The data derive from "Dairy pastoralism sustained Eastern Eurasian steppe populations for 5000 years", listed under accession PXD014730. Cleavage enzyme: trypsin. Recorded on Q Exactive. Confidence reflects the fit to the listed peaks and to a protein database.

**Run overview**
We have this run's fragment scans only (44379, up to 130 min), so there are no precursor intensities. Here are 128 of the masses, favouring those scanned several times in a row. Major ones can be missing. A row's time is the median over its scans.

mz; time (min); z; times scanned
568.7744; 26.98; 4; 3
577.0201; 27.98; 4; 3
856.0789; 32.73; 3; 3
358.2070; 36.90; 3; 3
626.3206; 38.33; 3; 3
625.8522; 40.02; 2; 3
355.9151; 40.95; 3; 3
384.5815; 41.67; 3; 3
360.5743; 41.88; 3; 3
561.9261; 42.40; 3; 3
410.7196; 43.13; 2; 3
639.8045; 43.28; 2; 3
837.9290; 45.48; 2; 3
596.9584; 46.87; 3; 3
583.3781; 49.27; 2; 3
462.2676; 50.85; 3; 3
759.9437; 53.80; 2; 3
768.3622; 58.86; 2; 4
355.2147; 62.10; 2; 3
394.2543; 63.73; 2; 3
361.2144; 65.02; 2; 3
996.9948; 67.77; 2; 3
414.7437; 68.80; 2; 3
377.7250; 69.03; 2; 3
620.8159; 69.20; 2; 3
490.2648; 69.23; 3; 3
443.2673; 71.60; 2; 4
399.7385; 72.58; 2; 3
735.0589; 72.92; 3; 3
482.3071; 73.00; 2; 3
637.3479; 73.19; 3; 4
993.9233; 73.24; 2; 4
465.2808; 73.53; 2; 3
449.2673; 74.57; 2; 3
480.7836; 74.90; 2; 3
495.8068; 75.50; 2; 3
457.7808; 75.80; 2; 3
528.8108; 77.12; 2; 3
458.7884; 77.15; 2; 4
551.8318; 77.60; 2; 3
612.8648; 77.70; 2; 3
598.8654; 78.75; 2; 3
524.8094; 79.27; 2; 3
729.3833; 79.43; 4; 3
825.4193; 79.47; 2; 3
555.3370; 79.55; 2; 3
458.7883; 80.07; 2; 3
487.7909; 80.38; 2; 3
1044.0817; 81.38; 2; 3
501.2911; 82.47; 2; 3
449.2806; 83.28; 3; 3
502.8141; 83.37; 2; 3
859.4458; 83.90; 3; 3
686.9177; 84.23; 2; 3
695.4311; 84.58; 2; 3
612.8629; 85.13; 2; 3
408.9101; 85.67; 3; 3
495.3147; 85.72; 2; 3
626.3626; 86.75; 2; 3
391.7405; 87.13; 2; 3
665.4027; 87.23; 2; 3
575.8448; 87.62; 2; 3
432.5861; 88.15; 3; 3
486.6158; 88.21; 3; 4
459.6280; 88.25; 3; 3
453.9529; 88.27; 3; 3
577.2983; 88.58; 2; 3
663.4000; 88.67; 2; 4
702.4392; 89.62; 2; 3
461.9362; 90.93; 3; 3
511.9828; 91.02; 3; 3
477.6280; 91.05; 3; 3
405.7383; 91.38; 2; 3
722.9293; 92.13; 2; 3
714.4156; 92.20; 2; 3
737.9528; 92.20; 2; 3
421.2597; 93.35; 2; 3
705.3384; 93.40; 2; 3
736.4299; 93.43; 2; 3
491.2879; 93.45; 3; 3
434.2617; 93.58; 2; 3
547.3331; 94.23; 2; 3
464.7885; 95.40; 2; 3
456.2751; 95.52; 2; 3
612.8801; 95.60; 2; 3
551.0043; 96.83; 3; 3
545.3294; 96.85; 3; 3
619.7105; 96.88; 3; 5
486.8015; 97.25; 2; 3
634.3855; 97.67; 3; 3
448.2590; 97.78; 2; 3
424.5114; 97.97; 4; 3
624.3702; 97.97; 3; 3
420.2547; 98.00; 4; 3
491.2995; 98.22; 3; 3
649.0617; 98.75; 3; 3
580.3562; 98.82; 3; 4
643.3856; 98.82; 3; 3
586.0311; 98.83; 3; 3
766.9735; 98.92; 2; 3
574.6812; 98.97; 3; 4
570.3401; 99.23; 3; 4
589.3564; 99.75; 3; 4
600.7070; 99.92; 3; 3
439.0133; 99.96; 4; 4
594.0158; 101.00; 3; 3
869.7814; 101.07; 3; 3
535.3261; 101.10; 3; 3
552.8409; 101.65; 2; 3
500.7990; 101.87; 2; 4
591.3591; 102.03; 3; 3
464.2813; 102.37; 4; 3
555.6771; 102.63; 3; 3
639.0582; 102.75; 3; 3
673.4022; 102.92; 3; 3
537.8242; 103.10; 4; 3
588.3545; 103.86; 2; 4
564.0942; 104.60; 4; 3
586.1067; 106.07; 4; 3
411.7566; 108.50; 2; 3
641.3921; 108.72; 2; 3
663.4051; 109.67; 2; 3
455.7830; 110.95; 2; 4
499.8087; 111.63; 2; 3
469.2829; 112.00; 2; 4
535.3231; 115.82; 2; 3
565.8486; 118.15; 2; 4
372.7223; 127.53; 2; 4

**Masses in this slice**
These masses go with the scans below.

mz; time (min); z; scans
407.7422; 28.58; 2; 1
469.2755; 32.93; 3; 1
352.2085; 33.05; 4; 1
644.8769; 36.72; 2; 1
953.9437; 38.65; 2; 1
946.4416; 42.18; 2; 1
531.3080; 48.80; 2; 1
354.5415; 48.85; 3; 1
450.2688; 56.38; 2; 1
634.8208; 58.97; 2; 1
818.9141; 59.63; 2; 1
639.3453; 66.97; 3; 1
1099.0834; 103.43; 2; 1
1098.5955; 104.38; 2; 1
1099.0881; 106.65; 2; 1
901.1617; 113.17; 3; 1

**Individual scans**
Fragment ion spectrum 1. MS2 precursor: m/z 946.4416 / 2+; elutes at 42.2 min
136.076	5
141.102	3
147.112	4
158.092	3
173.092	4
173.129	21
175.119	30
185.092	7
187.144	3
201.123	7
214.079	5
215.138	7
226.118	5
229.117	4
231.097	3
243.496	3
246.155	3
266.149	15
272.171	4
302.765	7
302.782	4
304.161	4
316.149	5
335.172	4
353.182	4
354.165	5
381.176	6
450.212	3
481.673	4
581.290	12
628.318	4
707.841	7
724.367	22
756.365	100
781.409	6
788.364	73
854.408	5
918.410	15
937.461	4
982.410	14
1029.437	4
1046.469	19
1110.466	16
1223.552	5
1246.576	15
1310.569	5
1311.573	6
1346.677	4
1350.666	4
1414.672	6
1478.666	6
Best candidate: SIDPPASIQGSMEQQM[Oxidation]R as its M+1 isotope (medium) / SIDPPASIQGSM[Oxidation]EQQMR as its M+1 isotope (very low)
The fragments leave the site open.
Peaks accounted for (best match):
| m/z | ion |
|---|---|
| 175.119 | y1 |
| 450.212 | y3 |
| 982.410 | y8 |
| 1110.466 | y9 |
| 1223.552 | y10 |
| 1310.569 | y11 |
| 1478.666 | y13 |
| 788.364 | y14++ |
| 201.123 | b2 |
| 316.149 | b3 |
| 581.290 | b6 |
| 781.409 | b8 |
| 158.092 | y1-NH3 |
| 918.410 | y8-CH4SO |
| 1046.469 | y9-CH4SO |
| 1246.576 | y11-CH4SO |
| 1414.672 | y13-CH4SO |
| 756.365 | y14-CH4SO++ |
| 173.129 | a2 |
| 266.149 | int(PPA) |
| 353.182 | int(PPAS) |
| 381.176 | int(DPPA) |
| 1311.573 | y11 isotope |

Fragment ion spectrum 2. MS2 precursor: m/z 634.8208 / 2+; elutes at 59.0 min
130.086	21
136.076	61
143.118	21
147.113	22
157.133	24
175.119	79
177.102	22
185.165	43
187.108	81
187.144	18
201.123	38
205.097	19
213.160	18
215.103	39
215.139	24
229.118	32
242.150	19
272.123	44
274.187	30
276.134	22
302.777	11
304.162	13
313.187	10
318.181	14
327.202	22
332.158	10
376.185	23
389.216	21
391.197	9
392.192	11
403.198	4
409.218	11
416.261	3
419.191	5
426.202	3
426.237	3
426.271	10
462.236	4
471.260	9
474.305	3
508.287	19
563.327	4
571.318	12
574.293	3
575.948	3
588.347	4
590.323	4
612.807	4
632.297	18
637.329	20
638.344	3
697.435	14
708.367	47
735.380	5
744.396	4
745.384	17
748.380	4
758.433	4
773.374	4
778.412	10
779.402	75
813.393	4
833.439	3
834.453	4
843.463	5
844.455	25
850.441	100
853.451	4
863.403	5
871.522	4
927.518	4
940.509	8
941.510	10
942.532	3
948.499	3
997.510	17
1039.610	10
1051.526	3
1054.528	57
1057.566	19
Best candidate: DVGFAAAEVYAR (high)
Peaks accounted for:
| m/z | ion |
|---|---|
| 175.119 | y1 |
| 409.218 | y3 |
| 508.287 | y4 |
| 637.329 | y5 |
| 708.367 | y6 |
| 779.402 | y7 |
| 850.441 | y8 |
| 997.510 | y9 |
| 1054.528 | y10 |
| 215.103 | b2 |
| 272.123 | b3 |
| 419.191 | b4 |
| 632.297 | b7 |
| 392.192 | y3-NH3 |
| 187.108 | a2 |
| 391.197 | a4 |
| 177.102 | int(GF-CO) |
| 201.123 | int(EV-CO) |
| 205.097 | int(GF) |
| 229.118 | int(EV) |
| 276.134 | int(GFA) |
| 136.076 | immonium Y |

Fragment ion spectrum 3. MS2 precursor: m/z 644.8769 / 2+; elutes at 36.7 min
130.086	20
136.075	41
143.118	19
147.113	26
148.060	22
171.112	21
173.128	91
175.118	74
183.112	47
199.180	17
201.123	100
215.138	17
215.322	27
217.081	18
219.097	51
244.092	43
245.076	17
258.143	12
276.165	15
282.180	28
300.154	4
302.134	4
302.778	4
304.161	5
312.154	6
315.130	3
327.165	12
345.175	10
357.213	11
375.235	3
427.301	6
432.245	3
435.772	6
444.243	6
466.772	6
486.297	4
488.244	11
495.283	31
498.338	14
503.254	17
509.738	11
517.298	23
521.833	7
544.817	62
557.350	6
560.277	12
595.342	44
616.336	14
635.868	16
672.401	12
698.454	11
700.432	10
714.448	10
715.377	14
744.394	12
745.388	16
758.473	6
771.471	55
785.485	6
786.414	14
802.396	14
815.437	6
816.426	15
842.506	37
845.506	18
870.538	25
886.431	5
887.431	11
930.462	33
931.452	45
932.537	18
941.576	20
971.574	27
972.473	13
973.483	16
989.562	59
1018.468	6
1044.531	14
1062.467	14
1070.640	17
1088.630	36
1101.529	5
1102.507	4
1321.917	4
Best candidate: VTVGSSLKKAVAE (high)
Peaks accounted for:
| m/z | ion |
|---|---|
| 148.060 | y1 |
| 219.097 | y2 |
| 517.298 | y5 |
| 758.473 | y7 |
| 845.506 | y8 |
| 932.537 | y9 |
| 466.772 | y9++ |
| 989.562 | y10 |
| 495.283 | y10++ |
| 1088.630 | y11 |
| 544.817 | y11++ |
| 595.342 | y12++ |
| 201.123 | b2 |
| 357.213 | b4 |
| 444.243 | b5 |
| 486.297 | b10++ |
| 300.154 | y3-H2O |
| 183.112 | b2-H2O |
| 282.180 | b3-H2O |
| 173.128 | a2 |
| 635.868 | parent-H2O++ |
| 143.118 | int(AV-CO) |
| 171.112 | int(AV) |
| 258.143 | int(TVG) |
| 345.175 | int(TVGS) |
| 427.301 | int(KKAV) |

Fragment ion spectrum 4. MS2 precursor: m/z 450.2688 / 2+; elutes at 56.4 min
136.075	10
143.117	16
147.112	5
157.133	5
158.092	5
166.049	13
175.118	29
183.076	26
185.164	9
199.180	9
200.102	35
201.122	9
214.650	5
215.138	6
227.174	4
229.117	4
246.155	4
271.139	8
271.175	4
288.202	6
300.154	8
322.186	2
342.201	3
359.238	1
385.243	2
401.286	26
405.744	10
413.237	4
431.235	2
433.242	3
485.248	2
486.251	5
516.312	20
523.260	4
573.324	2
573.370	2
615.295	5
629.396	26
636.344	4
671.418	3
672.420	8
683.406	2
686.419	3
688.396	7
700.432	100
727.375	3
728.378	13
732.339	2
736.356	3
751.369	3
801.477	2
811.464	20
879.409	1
Best candidate: AQALDLLR (high)
Peaks accounted for:
| m/z | ion |
|---|---|
| 175.118 | y1 |
| 288.202 | y2 |
| 401.286 | y3 |
| 516.312 | y4 |
| 629.396 | y5 |
| 700.432 | y6 |
| 200.102 | b2 |
| 271.139 | b3 |
| 158.092 | y1-NH3 |
| 271.175 | y2-NH3 |
| 683.406 | y6-NH3 |
| 811.464 | y7-NH3 |
| 405.744 | y7-H2O++ |
| 183.076 | b2-NH3 |
| 199.180 | int(LL-CO) |
| 201.122 | int(LD-CO) |
| 227.174 | int(LL) |
| 229.117 | int(LD) |
| 300.154 | int(ALD) |
| 342.201 | int(LDL) |
| 413.237 | int(ALDL) |

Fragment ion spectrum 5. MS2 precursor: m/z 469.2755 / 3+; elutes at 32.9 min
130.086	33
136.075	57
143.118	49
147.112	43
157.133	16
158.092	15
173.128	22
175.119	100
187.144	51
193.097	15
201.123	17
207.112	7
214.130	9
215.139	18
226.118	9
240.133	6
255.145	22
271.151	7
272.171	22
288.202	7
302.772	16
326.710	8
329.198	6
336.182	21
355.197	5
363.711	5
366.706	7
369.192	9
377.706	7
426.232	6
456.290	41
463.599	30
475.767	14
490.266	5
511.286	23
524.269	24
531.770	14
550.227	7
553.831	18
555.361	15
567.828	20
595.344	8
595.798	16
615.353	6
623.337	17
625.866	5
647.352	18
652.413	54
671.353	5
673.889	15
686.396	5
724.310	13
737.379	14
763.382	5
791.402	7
Best candidate: RNRNVNPVALPR (high)
Peaks accounted for:
| m/z | ion |
|---|---|
| 175.119 | y1 |
| 272.171 | y2 |
| 456.290 | y4 |
| 555.361 | y5 |
| 652.413 | y6 |
| 326.710 | y6++ |
| 271.151 | b2 |
| 214.130 | b3++ |
| 377.706 | b6++ |
| 426.232 | b7++ |
| 475.767 | b8++ |
| 511.286 | b9++ |
| 567.828 | b10++ |
| 158.092 | y1-NH3 |
| 255.145 | y2-NH3 |
| 524.269 | b4-NH3 |
| 623.337 | b5-NH3 |
| 737.379 | b6-NH3 |
| 369.192 | b6-NH3++ |
| 463.599 | parent-NH3+++ |

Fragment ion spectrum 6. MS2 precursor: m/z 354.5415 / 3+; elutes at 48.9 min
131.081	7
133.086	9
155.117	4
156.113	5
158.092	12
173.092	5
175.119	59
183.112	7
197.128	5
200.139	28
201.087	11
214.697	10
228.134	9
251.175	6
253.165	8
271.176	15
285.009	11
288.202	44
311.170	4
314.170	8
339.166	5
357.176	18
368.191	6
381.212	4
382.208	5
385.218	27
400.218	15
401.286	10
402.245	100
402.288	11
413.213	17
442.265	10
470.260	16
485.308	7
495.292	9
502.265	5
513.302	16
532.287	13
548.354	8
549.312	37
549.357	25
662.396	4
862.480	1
Best candidate: AKAELFNLR (high)
Peaks accounted for:
| m/z | ion |
|---|---|
| 175.119 | y1 |
| 288.202 | y2 |
| 402.245 | y3 |
| 549.312 | y4 |
| 662.396 | y5 |
| 862.480 | y7 |
| 200.139 | b2 |
| 271.176 | b3 |
| 400.218 | b4 |
| 513.302 | b5 |
| 158.092 | y1-NH3 |
| 385.218 | y3-NH3 |
| 532.287 | y4-NH3 |
| 183.112 | b2-NH3 |
| 253.165 | b3-H2O |
| 382.208 | b4-H2O |
| 495.292 | b5-H2O |
| 485.308 | a5 |
| 173.092 | int(AE-CO) |
| 201.087 | int(AE) |
| 228.134 | int(NL) |
| 314.170 | int(AEL) |
| 442.265 | int(KAEL) |

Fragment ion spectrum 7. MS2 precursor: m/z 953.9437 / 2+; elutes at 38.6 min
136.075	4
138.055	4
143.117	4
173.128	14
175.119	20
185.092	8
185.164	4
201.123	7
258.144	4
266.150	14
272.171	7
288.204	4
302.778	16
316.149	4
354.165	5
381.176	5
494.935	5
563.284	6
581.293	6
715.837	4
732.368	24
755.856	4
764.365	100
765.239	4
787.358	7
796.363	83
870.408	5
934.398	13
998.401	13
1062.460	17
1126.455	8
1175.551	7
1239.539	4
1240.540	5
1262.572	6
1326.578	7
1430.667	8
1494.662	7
Best candidate: SIDPPASIQGSM[Dioxidation]EQQMR (low) / SIDPPASIQGSMEQQM[Dioxidation]R (very low)
The fragments leave the site open.
Peaks accounted for (best match):
| m/z | ion |
|---|---|
| 175.119 | y1 |
| 998.401 | y8 |
| 1126.455 | y9 |
| 1239.539 | y10 |
| 1326.578 | y11 |
| 1494.662 | y13 |
| 796.363 | y14++ |
| 201.123 | b2 |
| 316.149 | b3 |
| 581.293 | b6 |
| 787.358 | y14-H2O++ |
| 563.284 | b6-H2O |
| 173.128 | a2 |
| 266.150 | int(PPA) |
| 381.176 | int(DPPA) |
| 1240.540 | y10 isotope |

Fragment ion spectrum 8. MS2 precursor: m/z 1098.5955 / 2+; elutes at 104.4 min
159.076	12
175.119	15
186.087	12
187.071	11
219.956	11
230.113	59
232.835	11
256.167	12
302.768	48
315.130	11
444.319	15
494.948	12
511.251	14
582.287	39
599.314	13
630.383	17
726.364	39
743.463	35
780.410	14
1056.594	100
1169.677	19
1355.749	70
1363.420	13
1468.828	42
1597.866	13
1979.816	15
Best candidate: SAALANAELGELPQ[Deamidated]DIASLIAK (medium)
Peaks accounted for:
| m/z | ion |
|---|---|
| 444.319 | y4 |
| 1056.594 | y10 |
| 1169.677 | y11 |
| 1355.749 | y13 |
| 1468.828 | y14 |
| 1597.866 | y15 |
| 159.076 | b2 |
| 230.113 | b3 |
| 599.314 | b7 |
| 511.251 | b6-NH3 |
| 582.287 | b7-NH3 |
| 186.087 | int(AN) |
| 187.071 | int(GE) |
| 256.167 | int(AAL) |
| 315.130 | int(NAE) |

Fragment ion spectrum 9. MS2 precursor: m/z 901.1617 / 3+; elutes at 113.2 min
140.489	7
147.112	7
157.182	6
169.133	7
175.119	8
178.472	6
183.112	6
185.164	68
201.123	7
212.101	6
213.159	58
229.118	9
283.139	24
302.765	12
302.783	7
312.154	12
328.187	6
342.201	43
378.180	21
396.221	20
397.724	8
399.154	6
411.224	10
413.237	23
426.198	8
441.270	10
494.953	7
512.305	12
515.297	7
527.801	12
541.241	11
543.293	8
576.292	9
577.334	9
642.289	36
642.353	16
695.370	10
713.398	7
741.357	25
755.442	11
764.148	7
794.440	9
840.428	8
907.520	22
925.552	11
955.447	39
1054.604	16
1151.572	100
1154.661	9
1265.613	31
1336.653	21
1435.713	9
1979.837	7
Best candidate: LVEVAPNAIFVLVANPVDVVTYC[Carbamidomethyl]AK (high)
Peaks accounted for:
| m/z | ion |
|---|---|
| 147.112 | y1 |
| 378.180 | y3 |
| 541.241 | y4 |
| 642.289 | y5 |
| 741.357 | y6 |
| 840.428 | y7 |
| 955.447 | y8 |
| 1151.572 | y10 |
| 576.292 | y10++ |
| 1265.613 | y11 |
| 1336.653 | y12 |
| 1435.713 | y13 |
| 213.159 | b2 |
| 342.201 | b3 |
| 441.270 | b4 |
| 512.305 | b5 |
| 794.440 | b8 |
| 907.520 | b9 |
| 201.123 | y2-NH3 |
| 185.164 | a2 |
| 212.101 | int(PN) |
| 229.118 | int(VE) |
| 283.139 | int(APN) |
| 312.154 | int(PVD) |
| 328.187 | int(VEV) |
| 396.221 | int(PNAI) |
| 411.224 | int(PVDV) |
| 413.237 | int(VDVV) |
| 426.198 | int(NPVD) |
| 543.293 | int(PNAIF) |

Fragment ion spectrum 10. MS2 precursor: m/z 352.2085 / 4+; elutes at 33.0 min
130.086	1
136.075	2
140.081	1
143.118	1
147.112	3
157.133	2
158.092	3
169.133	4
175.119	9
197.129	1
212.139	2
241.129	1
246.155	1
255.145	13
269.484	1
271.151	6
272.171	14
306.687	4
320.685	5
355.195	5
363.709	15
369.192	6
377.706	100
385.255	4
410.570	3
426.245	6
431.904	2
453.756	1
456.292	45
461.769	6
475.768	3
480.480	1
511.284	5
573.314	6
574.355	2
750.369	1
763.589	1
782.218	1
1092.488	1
Same neutral mass as scan 5, at another charge and at about the same time. The peaks in common include that scan's b2, b6++, b8++, b9++, y1, y2 and y4.
Best candidate: RNRNVNPVALPR (high)
Peaks accounted for:
| m/z | ion |
|---|---|
| 175.119 | y1 |
| 272.171 | y2 |
| 385.255 | y3 |
| 456.292 | y4 |
| 271.151 | b2 |
| 320.685 | b5++ |
| 377.706 | b6++ |
| 475.768 | b8++ |
| 511.284 | b9++ |
| 158.092 | y1-NH3 |
| 255.145 | y2-NH3 |
| 369.192 | b6-NH3++ |
| 169.133 | int(PV-CO) |
| 197.129 | int(PV) |

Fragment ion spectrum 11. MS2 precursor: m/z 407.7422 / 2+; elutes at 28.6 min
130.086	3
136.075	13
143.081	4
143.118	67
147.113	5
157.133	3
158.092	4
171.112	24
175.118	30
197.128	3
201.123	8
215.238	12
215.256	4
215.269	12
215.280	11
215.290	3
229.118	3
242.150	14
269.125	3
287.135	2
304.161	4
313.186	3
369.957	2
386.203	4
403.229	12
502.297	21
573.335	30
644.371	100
Best candidate: AVAAVVER (fairly high)
Peaks accounted for:
| m/z | ion |
|---|---|
| 175.118 | y1 |
| 304.161 | y2 |
| 403.229 | y3 |
| 502.297 | y4 |
| 573.335 | y5 |
| 644.371 | y6 |
| 171.112 | b2 |
| 242.150 | b3 |
| 313.186 | b4 |
| 158.092 | y1-NH3 |
| 287.135 | y2-NH3 |
| 386.203 | y3-NH3 |
| 143.118 | a2 |
| 143.081 | int(AA) |
| 201.123 | int(VE-CO) |
| 229.118 | int(VE) |

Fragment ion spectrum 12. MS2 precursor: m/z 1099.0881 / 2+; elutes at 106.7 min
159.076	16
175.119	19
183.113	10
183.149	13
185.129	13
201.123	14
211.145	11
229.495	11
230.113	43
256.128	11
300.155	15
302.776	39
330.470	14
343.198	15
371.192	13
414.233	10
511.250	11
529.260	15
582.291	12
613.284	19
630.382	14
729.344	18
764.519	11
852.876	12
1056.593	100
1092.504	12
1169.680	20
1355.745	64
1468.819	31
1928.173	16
Best candidate: SAALAN[Deamidated]AELGELPQ[Deamidated]DIASLIAK (fairly high)
Peaks accounted for:
| m/z | ion |
|---|---|
| 1056.593 | y10 |
| 1169.680 | y11 |
| 1355.745 | y13 |
| 1468.819 | y14 |
| 159.076 | b2 |
| 230.113 | b3 |
| 343.198 | b4 |
| 414.233 | b5 |
| 529.260 | b6 |
| 729.344 | b8 |
| 201.123 | y2-NH3 |
| 511.250 | b6-H2O |
| 582.291 | b7-H2O |
| 183.149 | int(LP-CO) |
| 185.129 | int(AL) |
| 211.145 | int(LP) |
| 300.155 | int(LAN[Deamidated]) |
| 371.192 | int(ALAN[Deamidated]) |
| 613.284 | int(PQ[Deamidated]DIAS) |

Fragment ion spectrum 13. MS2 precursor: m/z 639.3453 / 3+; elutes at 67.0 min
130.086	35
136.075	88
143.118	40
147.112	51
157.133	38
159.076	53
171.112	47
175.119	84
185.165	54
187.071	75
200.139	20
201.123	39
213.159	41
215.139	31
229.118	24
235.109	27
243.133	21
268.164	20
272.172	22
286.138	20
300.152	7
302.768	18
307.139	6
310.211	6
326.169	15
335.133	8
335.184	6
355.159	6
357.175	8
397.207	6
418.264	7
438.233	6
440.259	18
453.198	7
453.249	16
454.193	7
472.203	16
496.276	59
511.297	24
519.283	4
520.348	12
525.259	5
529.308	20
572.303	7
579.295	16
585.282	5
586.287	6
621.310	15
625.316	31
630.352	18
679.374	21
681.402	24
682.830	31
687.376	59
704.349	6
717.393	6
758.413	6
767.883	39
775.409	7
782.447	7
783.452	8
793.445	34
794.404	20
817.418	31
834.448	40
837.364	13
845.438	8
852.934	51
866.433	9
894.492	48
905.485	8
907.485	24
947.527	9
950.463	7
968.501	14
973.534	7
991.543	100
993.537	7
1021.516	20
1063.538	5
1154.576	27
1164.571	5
Best candidate: AKETAAPVAELFGTGVTPR as its M+1 isotope (fairly high)
Peaks accounted for:
| m/z | ion |
|---|---|
| 175.119 | y1 |
| 272.172 | y2 |
| 529.308 | y5 |
| 630.352 | y6 |
| 687.376 | y7 |
| 834.448 | y8 |
| 947.527 | y9 |
| 200.139 | b2 |
| 572.303 | b6 |
| 335.184 | b7++ |
| 968.501 | b10 |
| 511.297 | y5-H2O |
| 817.418 | y8-NH3 |

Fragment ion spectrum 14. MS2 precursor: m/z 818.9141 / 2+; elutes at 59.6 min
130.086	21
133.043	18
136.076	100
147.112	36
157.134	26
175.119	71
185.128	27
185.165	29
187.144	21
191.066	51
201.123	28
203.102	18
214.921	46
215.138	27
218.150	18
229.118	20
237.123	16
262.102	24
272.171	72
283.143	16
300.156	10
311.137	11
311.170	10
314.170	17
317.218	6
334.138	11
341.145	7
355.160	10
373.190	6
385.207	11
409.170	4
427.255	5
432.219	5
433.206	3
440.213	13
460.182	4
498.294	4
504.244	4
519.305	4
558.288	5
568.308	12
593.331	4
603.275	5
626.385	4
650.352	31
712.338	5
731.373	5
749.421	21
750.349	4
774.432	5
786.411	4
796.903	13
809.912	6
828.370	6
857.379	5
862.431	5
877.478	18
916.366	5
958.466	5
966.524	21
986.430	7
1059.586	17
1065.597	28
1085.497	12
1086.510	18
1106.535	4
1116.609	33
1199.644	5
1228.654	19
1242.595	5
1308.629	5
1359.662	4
Best candidate: IAELAKPENVYFADG (high)
Peaks accounted for:
| m/z | ion |
|---|---|
| 191.066 | y2 |
| 262.102 | y3 |
| 409.170 | y4 |
| 185.128 | b2 |
| 314.170 | b3 |
| 427.255 | b4 |
| 498.294 | b5 |
| 626.385 | b6 |
| 966.524 | b9 |
| 1065.597 | b10 |
| 1228.654 | b11 |
| 157.134 | a2 |
| 809.912 | parent-H2O++ |
| 334.138 | int(FAD) |
| 341.145 | int(PEN) |
| 385.207 | int(AELA) |
| 440.213 | int(PENV) |
| 603.275 | int(PENVY) |
| 750.349 | int(PENVYF) |
| 136.076 | immonium Y |

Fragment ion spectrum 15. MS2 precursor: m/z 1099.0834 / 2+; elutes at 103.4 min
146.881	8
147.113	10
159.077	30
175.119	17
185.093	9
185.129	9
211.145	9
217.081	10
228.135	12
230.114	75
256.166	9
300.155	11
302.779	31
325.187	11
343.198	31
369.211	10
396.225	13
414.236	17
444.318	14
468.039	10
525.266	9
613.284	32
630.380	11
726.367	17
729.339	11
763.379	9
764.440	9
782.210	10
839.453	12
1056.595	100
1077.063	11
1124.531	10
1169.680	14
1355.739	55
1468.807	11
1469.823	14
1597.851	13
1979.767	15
Same precursor as scan 12, but 3 min earlier. Recurring here: that scan's b2, b3, b4, b5, b8, y10, y11 and y13.
Best candidate: SAALAN[Deamidated]AELGELPQ[Deamidated]DIASLIAK (fairly high)
Peaks accounted for:
| m/z | ion |
|---|---|
| 147.113 | y1 |
| 444.318 | y4 |
| 1056.595 | y10 |
| 1169.680 | y11 |
| 1355.739 | y13 |
| 159.077 | b2 |
| 230.114 | b3 |
| 343.198 | b4 |
| 414.236 | b5 |
| 729.339 | b8 |
| 325.187 | b4-H2O |
| 396.225 | b5-H2O |
| 185.129 | int(AL) |
| 211.145 | int(LP) |
| 256.166 | int(AAL) |
| 300.155 | int(LAN[Deamidated]) |
| 613.284 | int(PQ[Deamidated]DIAS) |

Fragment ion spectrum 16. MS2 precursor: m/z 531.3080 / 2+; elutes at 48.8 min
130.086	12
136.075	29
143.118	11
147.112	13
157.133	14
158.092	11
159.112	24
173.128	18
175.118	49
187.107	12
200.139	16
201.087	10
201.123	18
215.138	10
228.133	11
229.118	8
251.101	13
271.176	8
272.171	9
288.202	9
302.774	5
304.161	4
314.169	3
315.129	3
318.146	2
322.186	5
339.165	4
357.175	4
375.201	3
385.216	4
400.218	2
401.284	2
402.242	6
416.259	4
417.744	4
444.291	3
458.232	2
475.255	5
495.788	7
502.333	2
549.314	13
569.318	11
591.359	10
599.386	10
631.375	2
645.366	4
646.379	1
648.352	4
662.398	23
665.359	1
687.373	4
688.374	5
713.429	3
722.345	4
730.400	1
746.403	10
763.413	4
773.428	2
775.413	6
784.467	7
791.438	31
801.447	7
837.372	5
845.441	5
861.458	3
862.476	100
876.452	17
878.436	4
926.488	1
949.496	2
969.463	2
The same neutral mass as scan 6, at another charge and at about the same time. Recurring here: scan 6's b3, b4, y1, y2, y3, y4, y5 and y7.
Best candidate: AKAELFNLR (high)
Peaks accounted for:
| m/z | ion |
|---|---|
| 175.118 | y1 |
| 288.202 | y2 |
| 402.242 | y3 |
| 549.314 | y4 |
| 662.398 | y5 |
| 791.438 | y6 |
| 862.476 | y7 |
| 495.788 | y8++ |
| 200.139 | b2 |
| 271.176 | b3 |
| 400.218 | b4 |
| 158.092 | y1-NH3 |
| 385.216 | y3-NH3 |
| 645.366 | y5-NH3 |
| 773.428 | y6-H2O |
| 201.087 | int(AE) |
| 228.133 | int(NL) |
| 314.169 | int(AEL) |
| 375.201 | int(LFN) |

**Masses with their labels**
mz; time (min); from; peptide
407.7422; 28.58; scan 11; AVAAVVER
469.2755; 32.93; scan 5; RNRNVNPVALPR
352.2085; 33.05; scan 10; RNRNVNPVALPR
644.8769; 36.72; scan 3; VTVGSSLKKAVAE
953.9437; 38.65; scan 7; SIDPPASIQGSM[Dioxidation]EQQMR (site uncertain)
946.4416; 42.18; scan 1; SIDPPASIQGSMEQQM[Oxidation]R as its M+1 isotope (site uncertain)
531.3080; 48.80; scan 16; AKAELFNLR
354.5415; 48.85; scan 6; AKAELFNLR
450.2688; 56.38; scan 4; AQALDLLR
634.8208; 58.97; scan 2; DVGFAAAEVYAR
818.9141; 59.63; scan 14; IAELAKPENVYFADG
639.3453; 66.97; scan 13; AKETAAPVAELFGTGVTPR as its M+1 isotope
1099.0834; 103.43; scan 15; SAALAN[Deamidated]AELGELPQ[Deamidated]DIASLIAK
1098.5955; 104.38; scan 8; SAALANAELGELPQ[Deamidated]DIASLIAK (uncertain)
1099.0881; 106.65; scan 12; SAALAN[Deamidated]AELGELPQ[Deamidated]DIASLIAK
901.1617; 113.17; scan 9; LVEVAPNAIFVLVANPVDVVTYC[Carbamidomethyl]AK